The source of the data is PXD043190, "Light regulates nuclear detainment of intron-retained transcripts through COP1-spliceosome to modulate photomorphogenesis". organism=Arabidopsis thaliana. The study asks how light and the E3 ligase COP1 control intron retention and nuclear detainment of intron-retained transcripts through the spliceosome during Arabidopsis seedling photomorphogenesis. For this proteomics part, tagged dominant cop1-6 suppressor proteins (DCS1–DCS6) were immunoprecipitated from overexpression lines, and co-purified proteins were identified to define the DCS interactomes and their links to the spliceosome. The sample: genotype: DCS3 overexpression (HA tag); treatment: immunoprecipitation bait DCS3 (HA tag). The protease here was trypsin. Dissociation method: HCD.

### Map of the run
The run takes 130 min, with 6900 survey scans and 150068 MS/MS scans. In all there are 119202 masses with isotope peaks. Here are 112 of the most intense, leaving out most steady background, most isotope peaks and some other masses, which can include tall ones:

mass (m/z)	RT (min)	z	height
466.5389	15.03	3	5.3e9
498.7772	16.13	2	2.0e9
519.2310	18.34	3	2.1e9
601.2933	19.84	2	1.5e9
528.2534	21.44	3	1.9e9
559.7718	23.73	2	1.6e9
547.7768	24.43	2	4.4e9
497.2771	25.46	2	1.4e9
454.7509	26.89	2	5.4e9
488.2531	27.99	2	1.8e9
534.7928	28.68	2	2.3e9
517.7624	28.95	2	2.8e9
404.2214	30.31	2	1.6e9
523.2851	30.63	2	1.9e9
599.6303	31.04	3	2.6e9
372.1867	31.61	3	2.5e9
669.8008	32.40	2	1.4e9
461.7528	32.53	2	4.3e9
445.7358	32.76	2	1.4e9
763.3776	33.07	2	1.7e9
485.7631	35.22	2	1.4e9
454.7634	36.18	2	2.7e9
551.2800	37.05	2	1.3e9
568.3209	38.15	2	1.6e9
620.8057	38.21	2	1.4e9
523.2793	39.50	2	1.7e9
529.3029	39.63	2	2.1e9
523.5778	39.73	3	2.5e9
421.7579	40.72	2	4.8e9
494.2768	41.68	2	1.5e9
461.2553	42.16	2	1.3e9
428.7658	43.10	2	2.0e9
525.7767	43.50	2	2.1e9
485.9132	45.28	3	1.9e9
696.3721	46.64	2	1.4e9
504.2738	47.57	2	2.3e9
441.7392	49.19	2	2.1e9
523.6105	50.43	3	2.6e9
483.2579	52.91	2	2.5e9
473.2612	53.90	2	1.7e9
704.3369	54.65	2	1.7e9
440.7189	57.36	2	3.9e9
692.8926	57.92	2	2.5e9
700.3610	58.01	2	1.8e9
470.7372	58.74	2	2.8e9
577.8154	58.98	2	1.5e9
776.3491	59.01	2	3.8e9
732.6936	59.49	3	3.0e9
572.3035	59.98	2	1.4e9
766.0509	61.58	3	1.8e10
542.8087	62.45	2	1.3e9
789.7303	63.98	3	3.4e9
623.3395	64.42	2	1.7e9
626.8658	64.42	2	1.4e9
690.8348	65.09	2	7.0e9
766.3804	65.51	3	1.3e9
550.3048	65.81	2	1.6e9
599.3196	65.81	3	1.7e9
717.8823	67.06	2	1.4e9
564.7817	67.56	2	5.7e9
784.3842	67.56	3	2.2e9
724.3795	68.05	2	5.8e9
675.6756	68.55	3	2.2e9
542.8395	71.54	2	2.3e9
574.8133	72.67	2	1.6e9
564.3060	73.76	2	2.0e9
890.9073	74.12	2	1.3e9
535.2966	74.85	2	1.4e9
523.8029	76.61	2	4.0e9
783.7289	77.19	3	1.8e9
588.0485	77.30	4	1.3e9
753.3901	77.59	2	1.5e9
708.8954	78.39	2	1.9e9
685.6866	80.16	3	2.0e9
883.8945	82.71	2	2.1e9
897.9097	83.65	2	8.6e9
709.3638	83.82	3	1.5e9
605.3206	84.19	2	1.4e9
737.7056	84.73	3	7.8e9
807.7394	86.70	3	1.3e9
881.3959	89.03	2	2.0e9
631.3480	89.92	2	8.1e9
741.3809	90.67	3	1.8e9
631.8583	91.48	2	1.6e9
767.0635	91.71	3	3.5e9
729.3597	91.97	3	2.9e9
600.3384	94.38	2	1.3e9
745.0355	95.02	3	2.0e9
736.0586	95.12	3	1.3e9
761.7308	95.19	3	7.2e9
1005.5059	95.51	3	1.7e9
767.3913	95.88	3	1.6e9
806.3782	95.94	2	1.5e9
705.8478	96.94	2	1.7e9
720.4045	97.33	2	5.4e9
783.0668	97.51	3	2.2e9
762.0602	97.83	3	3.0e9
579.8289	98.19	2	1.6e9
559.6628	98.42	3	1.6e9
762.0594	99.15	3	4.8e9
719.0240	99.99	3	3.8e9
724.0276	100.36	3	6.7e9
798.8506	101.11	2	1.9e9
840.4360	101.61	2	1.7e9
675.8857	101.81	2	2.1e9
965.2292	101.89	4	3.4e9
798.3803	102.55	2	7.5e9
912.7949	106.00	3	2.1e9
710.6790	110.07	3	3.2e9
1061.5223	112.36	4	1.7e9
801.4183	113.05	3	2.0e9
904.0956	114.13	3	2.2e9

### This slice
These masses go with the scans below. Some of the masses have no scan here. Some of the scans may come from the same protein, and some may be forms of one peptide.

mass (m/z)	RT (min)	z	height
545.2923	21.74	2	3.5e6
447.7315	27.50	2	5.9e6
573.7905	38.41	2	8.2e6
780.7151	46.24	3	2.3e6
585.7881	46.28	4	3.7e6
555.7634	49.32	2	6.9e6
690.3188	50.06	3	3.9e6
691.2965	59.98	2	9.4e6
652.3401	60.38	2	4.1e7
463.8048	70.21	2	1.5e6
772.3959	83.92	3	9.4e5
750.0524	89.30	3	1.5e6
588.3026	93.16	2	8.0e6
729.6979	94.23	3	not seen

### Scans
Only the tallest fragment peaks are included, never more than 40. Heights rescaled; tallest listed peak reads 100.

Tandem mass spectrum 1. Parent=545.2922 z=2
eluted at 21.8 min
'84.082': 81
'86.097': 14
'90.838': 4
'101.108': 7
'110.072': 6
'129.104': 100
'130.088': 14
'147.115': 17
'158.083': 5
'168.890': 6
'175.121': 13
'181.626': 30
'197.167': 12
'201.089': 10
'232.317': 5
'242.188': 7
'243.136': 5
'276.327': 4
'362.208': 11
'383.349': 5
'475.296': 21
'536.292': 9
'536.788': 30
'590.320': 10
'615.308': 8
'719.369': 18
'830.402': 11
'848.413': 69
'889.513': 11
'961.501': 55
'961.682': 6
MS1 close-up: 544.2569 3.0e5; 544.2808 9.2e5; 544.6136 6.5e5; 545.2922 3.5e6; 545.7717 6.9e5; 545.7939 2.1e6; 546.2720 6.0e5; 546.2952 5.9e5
Peaks accounted for: y1 at 147.115 | y4 at 362.208 | y5 at 475.296 | y6 at 590.320 | y7 at 719.369 | y8 at 848.413 | y9 at 961.501 | b2 at 242.188 | b5 at 615.308 | y1-H2O at 129.104 | y1-NH3 at 130.088 | y8-H2O at 830.402 | a1 at 101.108 | precursor-H2O++ at 536.292 | precursor-NH3++ at 536.788 | internal LE at 243.136 | imm(K-NH3) at 84.082 | imm(L/I) at 86.097
Best hit: KLEEDLGSAK
Confidence: confident
From: MAR-binding filament-like protein 1 (MFP1, Q9LW85)

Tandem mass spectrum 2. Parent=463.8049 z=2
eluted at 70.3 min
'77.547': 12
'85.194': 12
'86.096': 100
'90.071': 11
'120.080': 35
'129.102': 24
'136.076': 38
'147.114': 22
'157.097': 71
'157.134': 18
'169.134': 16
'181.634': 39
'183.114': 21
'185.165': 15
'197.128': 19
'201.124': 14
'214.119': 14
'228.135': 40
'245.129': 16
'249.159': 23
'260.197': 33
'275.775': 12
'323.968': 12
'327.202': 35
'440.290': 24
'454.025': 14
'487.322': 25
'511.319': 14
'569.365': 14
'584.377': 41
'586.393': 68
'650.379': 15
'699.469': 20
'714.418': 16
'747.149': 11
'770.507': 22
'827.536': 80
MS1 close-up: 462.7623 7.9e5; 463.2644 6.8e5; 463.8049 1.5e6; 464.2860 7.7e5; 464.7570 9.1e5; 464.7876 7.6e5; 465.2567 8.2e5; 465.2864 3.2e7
Peaks accounted for: y1 at 147.114 | y2 at 260.197 | y4 at 487.322 | y5 at 586.393 | y6 at 699.469 | y7 at 770.507 | y8 at 827.536 | b2 at 157.097 | b3 at 228.135 | b5 at 440.290 | y5-NH3 at 569.365 | b7-NH3 at 650.379 | a2 at 129.102 | internal VN at 214.119 | internal IVN at 327.202 | imm(L/I) at 86.096
Best hit: VGAIVNILK
Confidence: confident
From: hypothetical protein (AT9943_LOCUS11431, A0A7G2EML3)

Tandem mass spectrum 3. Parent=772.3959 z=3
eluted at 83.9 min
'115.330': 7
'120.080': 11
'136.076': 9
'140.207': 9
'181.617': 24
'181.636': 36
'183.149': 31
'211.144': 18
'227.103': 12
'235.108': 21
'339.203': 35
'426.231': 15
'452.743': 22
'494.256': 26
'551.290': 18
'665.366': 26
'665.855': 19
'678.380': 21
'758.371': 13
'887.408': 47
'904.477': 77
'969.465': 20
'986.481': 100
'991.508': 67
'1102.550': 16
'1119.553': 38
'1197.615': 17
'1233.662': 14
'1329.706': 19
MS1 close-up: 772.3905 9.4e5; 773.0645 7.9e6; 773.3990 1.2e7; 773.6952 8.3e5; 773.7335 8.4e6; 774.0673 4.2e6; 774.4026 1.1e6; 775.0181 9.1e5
Peaks accounted for: y4 at 494.256 | y6 at 678.380 | y8 at 904.477 | y8++ at 452.743 | y9 at 991.508 | y10 at 1119.553 | y12 at 1329.706 | y12++ at 665.366 | b7 at 758.371 | b8 at 887.408 | b9 at 986.481 | y10-NH3 at 1102.550 | y10-H2O++ at 551.290 | b4-NH3 at 426.231 | b9-NH3 at 969.465 | internal PL-CO at 183.149 | internal PL at 211.144 | internal PE at 227.103 | internal PLQ at 339.203 | imm(F) at 120.080
Best hit: KSLNEGEEVPLQSPEAIEAFK
Confidence: probable
From: Protein PLASTID TRANSCRIPTIONALLY ACTIVE 10 (PTAC10, F4JF21)

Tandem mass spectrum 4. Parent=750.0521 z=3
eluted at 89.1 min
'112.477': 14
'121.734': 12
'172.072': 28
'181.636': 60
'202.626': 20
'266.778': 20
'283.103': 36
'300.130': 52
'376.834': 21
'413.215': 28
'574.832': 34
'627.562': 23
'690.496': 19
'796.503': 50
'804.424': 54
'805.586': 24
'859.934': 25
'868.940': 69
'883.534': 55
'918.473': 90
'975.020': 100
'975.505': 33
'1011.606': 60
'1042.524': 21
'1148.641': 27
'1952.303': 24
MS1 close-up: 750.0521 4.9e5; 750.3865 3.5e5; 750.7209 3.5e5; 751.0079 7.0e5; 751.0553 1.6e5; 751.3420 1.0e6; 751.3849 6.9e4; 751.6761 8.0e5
Peaks accounted for: y7 at 796.503 | y8 at 883.534 | y9 at 1011.606 | y10 at 1148.641 | y10++ at 574.832 | y14++ at 804.424 | y15++ at 868.940 | y16++ at 918.473 | y17++ at 975.020 | b2 at 172.072 | b3 at 300.130 | b4 at 413.215 | y15-H2O++ at 859.934 | b3-NH3 at 283.103
Best hit: NGQLVESWDAHQSPIQAVIR
Confidence: probable
From: hypothetical protein (AT9943_LOCUS11431, A0A7G2EML3)

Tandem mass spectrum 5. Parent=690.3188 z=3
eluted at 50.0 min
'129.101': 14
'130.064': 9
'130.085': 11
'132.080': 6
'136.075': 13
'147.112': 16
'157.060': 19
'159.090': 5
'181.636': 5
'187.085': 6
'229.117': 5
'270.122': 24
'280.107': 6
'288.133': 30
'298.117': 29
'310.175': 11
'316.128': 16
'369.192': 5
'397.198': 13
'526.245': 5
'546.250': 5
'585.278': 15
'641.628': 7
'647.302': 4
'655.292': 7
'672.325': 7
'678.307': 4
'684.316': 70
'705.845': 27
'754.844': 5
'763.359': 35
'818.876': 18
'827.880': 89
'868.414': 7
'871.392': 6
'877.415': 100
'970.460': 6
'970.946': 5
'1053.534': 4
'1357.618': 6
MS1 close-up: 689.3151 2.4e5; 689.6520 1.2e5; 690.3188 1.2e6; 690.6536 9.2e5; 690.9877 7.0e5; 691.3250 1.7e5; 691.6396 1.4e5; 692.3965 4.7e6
Peaks accounted for: y1 at 147.112 | y2 at 310.175 | y4 at 526.245 | y5 at 655.292 | y11++ at 705.845 | y12++ at 763.359 | y13++ at 827.880 | y14++ at 877.415 | y14+++ at 585.278 | y15++ at 970.460 | y15+++ at 647.302 | b2 at 316.128 | y1-H2O at 129.101 | y1-NH3 at 130.085 | y12-NH3++ at 754.844 | y13-H2O++ at 818.876 | y14-H2O++ at 868.414 | b2-H2O at 298.117 | b14-H2O++ at 871.392 | a2 at 288.133 | precursor-H2O+++ at 684.316 | internal VE at 229.117 | imm(Y) at 136.075 | imm(W) at 159.090
Best hit: EWVEDNKDRLEEESYK
Confidence: confident
From: Protein PLASTID TRANSCRIPTIONALLY ACTIVE 10 (PTAC10, F4JF21)

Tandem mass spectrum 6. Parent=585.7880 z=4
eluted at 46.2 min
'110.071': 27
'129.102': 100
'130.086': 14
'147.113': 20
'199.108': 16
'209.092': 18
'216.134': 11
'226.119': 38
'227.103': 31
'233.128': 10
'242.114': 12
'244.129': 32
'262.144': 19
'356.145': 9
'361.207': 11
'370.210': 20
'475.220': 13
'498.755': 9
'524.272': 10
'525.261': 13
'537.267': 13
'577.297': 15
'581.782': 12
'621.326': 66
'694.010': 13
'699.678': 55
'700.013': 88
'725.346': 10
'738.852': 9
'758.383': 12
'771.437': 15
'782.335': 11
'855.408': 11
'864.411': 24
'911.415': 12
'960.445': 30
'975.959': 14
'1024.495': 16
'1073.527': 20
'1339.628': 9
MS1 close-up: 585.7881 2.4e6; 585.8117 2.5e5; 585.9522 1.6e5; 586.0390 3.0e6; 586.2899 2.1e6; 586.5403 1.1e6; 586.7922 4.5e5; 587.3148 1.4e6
Peaks accounted for: y1 at 147.113 | y2 at 262.144 | y3 at 361.207 | y4 at 524.272 | y5 at 621.326 | y6 at 758.383 | y8 at 960.445 | y9 at 1073.527 | y9++ at 537.267 | y15++ at 864.411 | y19+++ at 699.678 | b2 at 244.129 | y1-H2O at 129.102 | y1-NH3 at 130.086 | y7-H2O at 855.408 | b2-H2O at 226.119 | b2-NH3 at 227.103 | a2 at 216.134 | internal PGS at 242.114 | internal PEE at 356.145 | internal PGSK at 370.210 | internal PYVD at 475.220 | imm(H) at 110.071 | y19+++ 13C at 700.013
Best hit: KDPGSKPEEEGLLSDHPYVDK
Confidence: confident
From: Protein PLASTID TRANSCRIPTIONALLY ACTIVE 10 (PTAC10, F4JF21)

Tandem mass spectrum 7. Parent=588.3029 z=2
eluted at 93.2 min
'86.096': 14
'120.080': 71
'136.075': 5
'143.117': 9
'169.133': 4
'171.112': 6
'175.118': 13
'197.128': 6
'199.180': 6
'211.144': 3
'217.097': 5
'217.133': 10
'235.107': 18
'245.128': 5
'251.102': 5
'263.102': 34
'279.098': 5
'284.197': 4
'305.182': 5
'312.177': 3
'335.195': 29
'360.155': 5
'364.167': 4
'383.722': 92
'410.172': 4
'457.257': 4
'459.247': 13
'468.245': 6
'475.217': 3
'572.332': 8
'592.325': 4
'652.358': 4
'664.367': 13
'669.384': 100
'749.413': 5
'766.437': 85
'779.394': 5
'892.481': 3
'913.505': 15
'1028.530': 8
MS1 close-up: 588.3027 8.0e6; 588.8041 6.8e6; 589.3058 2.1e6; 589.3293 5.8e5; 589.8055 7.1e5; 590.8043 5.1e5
Peaks accounted for: y1 at 175.118 | y2 at 312.177 | y3 at 459.247 | y4 at 572.332 | y5 at 669.384 | y5++ at 335.195 | y6 at 766.437 | y6++ at 383.722 | y7 at 913.505 | y7++ at 457.257 | y8 at 1028.530 | b2 at 263.102 | b3 at 410.172 | y5-NH3 at 652.358 | y6-NH3 at 749.413 | a2 at 235.107 | internal PI at 211.144 | internal FP-CO at 217.133 | internal FP at 245.128 | internal DFP at 360.155 | internal PPIFH at 592.325 | imm(L/I) at 86.096 | imm(F) at 120.080
Best hit: FDFPPIFHR
Confidence: confident
From: Protein PLASTID TRANSCRIPTIONALLY ACTIVE 10 (PTAC10, F4JF21)

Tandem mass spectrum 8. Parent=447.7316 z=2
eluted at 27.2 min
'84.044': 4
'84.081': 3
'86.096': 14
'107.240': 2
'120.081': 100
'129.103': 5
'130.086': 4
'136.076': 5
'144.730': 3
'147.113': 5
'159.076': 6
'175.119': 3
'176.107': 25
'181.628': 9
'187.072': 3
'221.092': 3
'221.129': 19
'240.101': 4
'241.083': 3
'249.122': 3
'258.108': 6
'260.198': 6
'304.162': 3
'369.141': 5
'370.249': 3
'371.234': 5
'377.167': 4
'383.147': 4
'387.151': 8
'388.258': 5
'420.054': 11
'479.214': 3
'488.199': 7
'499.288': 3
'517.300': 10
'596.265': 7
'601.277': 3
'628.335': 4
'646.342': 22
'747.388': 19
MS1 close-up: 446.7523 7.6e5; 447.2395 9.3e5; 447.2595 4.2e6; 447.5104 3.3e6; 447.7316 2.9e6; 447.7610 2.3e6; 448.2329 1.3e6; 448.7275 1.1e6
Peaks accounted for: y1 at 147.113 | y2 at 260.198 | y3 at 388.258 | y4 at 517.300 | y5 at 646.342 | y6 at 747.388 | b2 at 249.122 | y1-H2O at 129.103 | y1-NH3 at 130.086 | y3-NH3 at 371.234 | y4-H2O at 499.288 | y5-H2O at 628.335 | a2 at 221.129 | internal EQ-H2O at 240.101 | internal EQ at 258.108 | internal EEQ-H2O at 369.141 | internal EEQ at 387.151 | internal TEEQ at 488.199 | imm(E-H2O) at 84.044 | imm(K-NH3) at 84.081 | imm(L/I) at 86.096 | imm(F) at 120.081
Best hit: FTEEQLK
Confidence: confident
From: Sec-independent protein translocase protein TATB, chloroplastic (TATB, Q9XH75)

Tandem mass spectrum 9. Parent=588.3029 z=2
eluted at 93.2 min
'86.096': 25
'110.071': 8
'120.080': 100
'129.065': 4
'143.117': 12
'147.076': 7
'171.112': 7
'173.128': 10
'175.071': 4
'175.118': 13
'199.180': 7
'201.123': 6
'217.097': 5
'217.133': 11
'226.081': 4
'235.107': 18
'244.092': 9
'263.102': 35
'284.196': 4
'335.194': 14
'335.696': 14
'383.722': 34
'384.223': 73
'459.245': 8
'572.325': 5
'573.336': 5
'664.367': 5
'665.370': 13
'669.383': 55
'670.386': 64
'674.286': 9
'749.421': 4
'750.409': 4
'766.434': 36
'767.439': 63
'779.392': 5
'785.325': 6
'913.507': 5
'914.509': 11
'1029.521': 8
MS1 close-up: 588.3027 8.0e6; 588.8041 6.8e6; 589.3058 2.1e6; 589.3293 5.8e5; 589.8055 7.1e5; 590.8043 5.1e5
The same precursor as scan 7 and at about the same time. Shared peaks include that scan's y1, y3, y4, y5, y5++, y6, y6++ and y7.
Peaks accounted for: y1 at 175.118 | y3 at 459.245 | y4 at 572.325 | y5 at 669.383 | y5++ at 335.194 | y6 at 766.434 | y6++ at 383.722 | y7 at 913.507 | b2 at 263.102 | a2 at 235.107 | imm(L/I) at 86.096 | imm(H) at 110.071 | imm(F) at 120.080
Best hit: FDFPPIFHR
Confidence: confident
From: Protein PLASTID TRANSCRIPTIONALLY ACTIVE 10 (PTAC10, F4JF21)

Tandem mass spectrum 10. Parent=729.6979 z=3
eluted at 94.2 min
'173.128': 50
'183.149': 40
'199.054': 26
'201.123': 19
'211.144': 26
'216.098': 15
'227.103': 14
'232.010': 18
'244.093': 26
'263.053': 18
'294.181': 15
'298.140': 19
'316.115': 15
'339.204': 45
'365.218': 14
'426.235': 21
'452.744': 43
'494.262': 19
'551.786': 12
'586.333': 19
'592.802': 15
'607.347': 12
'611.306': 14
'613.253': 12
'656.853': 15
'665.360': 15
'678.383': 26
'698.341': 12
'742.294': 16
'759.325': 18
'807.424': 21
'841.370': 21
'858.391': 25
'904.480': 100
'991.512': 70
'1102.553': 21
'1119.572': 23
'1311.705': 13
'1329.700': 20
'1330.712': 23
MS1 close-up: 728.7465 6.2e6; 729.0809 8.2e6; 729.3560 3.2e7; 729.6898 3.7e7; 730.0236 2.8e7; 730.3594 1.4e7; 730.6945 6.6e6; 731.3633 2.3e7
Against scan 3, the neutral mass is about 128.09 Da lighter. Shared peaks include that scan's y4, y6, y8, y8++, y9, y10, y12 and y12++. Moved by the same mass: that scan's b8 to 759.325 (b7 here), b9 to 858.391 (b8 here).
Peaks accounted for: y2 at 294.181 | y3 at 365.218 | y4 at 494.262 | y5 at 607.347 | y6 at 678.383 | y7 at 807.424 | y8 at 904.480 | y8++ at 452.744 | y9 at 991.512 | y10 at 1119.572 | y12 at 1329.700 | y12++ at 665.360 | b2 at 201.123 | b7 at 759.325 | b8 at 858.391 | y10-NH3 at 1102.553 | y12-H2O at 1311.705 | b3-NH3 at 298.140 | b6-NH3 at 613.253 | b7-NH3 at 742.294 | a2 at 173.128 | internal PL-CO at 183.149 | internal PL at 211.144 | internal QS at 216.098 | internal PE at 227.103 | internal NE at 244.093 | internal EGE at 316.115 | internal PLQ at 339.204 | internal PLQS at 426.235 | internal PEAIEA at 611.306 | y12 13C at 1330.712
Best hit: SLNEGEEVPLQSPEAIEAFK
Confidence: confident
From: Protein PLASTID TRANSCRIPTIONALLY ACTIVE 10 (PTAC10, F4JF21)

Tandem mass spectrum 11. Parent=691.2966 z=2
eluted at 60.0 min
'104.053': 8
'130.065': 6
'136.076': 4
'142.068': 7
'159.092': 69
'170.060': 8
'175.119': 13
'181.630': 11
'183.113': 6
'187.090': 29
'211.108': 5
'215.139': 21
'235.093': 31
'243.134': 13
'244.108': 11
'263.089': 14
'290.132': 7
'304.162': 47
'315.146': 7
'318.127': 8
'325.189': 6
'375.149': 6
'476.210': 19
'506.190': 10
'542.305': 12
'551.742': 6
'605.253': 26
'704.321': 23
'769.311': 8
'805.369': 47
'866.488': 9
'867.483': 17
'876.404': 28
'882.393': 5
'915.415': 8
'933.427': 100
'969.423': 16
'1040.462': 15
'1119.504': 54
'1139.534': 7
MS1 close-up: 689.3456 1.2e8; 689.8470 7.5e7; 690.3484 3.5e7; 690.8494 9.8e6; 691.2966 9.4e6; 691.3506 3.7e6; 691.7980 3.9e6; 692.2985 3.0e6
Peaks accounted for: y1 at 175.119 | y2 at 304.162 | y4 at 476.210 | y5 at 605.253 | y6 at 704.321 | y7 at 805.369 | y8 at 876.404 | y9 at 933.427 | y10 at 1119.504 | b2 at 263.089 | b4 at 506.190 | y9-H2O at 915.415 | y10-NH3++ at 551.742 | a2 at 235.093 | internal WG at 244.108 | internal MW-CO at 290.132 | internal WGA at 315.146 | internal MW at 318.127 | internal MWG at 375.149 | imm(M) at 104.053 | imm(W) at 159.092
Best hit: MMWGATVEGDER
Confidence: confident
From: Cytochrome P450, family 706, subfamily A, polypeptide 1 (CYP706A1, F4JLY4)

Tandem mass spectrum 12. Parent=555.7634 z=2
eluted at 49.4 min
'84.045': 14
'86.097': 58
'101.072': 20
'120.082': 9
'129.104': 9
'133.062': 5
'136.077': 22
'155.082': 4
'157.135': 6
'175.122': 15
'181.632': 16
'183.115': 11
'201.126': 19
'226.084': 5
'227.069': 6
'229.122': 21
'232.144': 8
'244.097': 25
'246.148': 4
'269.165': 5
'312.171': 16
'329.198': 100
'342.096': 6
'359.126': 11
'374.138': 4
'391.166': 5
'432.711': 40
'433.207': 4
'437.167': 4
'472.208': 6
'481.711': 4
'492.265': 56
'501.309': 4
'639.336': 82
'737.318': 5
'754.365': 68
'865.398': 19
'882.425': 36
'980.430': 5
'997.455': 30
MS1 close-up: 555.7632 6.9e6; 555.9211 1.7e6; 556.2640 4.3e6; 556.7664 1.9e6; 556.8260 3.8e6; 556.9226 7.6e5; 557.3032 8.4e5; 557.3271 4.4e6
Peaks accounted for: y1 at 175.122 | y2 at 232.144 | y3 at 329.198 | y4 at 492.265 | y5 at 639.336 | y6 at 754.365 | y7 at 882.425 | y8 at 997.455 | b2 at 229.122 | b4 at 472.208 | y3-NH3 at 312.171 | y7-NH3 at 865.398 | y7-H2O++ at 432.711 | y7-NH3++ at 433.207 | y8-NH3 at 980.430 | a2 at 201.126 | internal DQ at 244.097 | internal DQD at 359.126 | internal QDF at 391.166 | imm(Q-NH3) at 84.045 | imm(L/I) at 86.097 | imm(Q) at 101.072 | imm(F) at 120.082 | imm(Y) at 136.077
Best hit: LDQDFYPGR
Confidence: confident
From: Protein PLASTID TRANSCRIPTIONALLY ACTIVE 10 (PTAC10, F4JF21)

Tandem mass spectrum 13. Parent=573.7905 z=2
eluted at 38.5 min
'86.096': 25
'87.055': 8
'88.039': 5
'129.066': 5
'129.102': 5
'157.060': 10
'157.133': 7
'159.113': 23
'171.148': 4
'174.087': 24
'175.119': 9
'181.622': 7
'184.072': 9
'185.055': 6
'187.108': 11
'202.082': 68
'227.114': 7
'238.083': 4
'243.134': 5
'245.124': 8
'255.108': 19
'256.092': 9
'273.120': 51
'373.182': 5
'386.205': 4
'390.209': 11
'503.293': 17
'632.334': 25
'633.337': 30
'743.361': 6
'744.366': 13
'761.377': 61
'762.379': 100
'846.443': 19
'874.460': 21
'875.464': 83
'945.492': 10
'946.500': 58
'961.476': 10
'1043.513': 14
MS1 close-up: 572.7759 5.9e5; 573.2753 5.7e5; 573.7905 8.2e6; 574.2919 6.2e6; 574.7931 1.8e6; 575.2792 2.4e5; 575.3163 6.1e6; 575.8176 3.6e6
Peaks accounted for: y1 at 175.119 | y3 at 390.209 | y4 at 503.293 | y5 at 632.334 | y6 at 761.377 | y7 at 874.460 | y8 at 945.492 | b2 at 202.082 | b3 at 273.120 | b4 at 386.205 | y3-NH3 at 373.182 | y6-H2O at 743.361 | b2-H2O at 184.072 | b2-NH3 at 185.055 | b3-H2O at 255.108 | b3-NH3 at 256.092 | a1 at 87.055 | a2 at 174.087 | a3 at 245.124 | internal IE at 243.134 | imm(L/I) at 86.096
Best hit: NSAIEELNTR
Confidence: confident
From: MAR-binding filament-like protein 1 (MFP1, Q9LW85)

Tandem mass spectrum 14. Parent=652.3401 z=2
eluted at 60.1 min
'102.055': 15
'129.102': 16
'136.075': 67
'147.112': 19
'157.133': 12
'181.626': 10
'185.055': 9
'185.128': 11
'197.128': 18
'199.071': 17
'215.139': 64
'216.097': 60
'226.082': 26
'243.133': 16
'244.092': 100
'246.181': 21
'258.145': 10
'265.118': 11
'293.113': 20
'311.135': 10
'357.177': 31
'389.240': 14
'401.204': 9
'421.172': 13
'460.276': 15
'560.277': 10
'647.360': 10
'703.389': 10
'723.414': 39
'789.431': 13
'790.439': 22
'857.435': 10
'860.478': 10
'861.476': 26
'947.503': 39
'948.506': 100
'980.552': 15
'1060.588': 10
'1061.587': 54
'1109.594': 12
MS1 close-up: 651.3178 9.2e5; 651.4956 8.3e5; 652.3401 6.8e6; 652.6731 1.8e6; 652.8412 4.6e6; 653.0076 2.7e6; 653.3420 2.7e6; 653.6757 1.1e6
Peaks accounted for: y1 at 147.112 | y3 at 389.240 | y4 at 460.276 | y7 at 789.431 | y8 at 860.478 | y9 at 947.503 | y10 at 1060.588 | b2 at 244.092 | b3 at 357.177 | y1-H2O at 129.102 | y2-H2O at 258.145 | b2-H2O at 226.082 | a2 at 216.097 | internal EISA at 401.204 | imm(E) at 102.055
Best hit: NEISASELALEK
Confidence: confident
From: MAR-binding filament-like protein 1 (MFP1, Q9LW85)

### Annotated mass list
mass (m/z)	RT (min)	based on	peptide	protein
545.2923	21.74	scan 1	KLEEDLGSAK	MFP1
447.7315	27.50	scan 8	FTEEQLK	TATB
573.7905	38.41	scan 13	NSAIEELNTR	MFP1
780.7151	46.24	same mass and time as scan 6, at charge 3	KDPGSKPEEEGLLSDHPYVDK	PTAC10
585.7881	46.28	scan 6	KDPGSKPEEEGLLSDHPYVDK	PTAC10
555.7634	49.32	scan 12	LDQDFYPGR	PTAC10
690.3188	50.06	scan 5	EWVEDNKDRLEEESYK	PTAC10
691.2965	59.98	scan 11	MMWGATVEGDER	CYP706A1
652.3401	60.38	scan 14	NEISASELALEK	MFP1
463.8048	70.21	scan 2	VGAIVNILK	hypothetical protein (A0A7G2EML3)
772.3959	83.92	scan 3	KSLNEGEEVPLQSPEAIEAFK	PTAC10
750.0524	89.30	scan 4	NGQLVESWDAHQSPIQAVIR	hypothetical protein (A0A7G2EML3)
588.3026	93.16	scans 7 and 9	FDFPPIFHR	PTAC10
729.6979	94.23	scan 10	SLNEGEEVPLQSPEAIEAFK	PTAC10

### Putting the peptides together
- Scans 1, 13 and 14: 3 peptides of MAR-binding filament-like protein 1 (MFP1, Q9LW85). These scans cover residues 338-347, 503-514 and 673-682 of its 726 residues.
- Scans 2 and 4: 2 peptides of hypothetical protein (AT9943_LOCUS11431, A0A7G2EML3). These scans cover residues 168-187 and 562-570 of its 788 residues.
- Scans 3, 5, 6, 7, 9, 10 and 12: 6 peptides of Protein PLASTID TRANSCRIPTIONALLY ACTIVE 10 (PTAC10, F4JF21). These scans cover residues 94-114, 228-252, 354-362 and 383-403 of its 668 residues.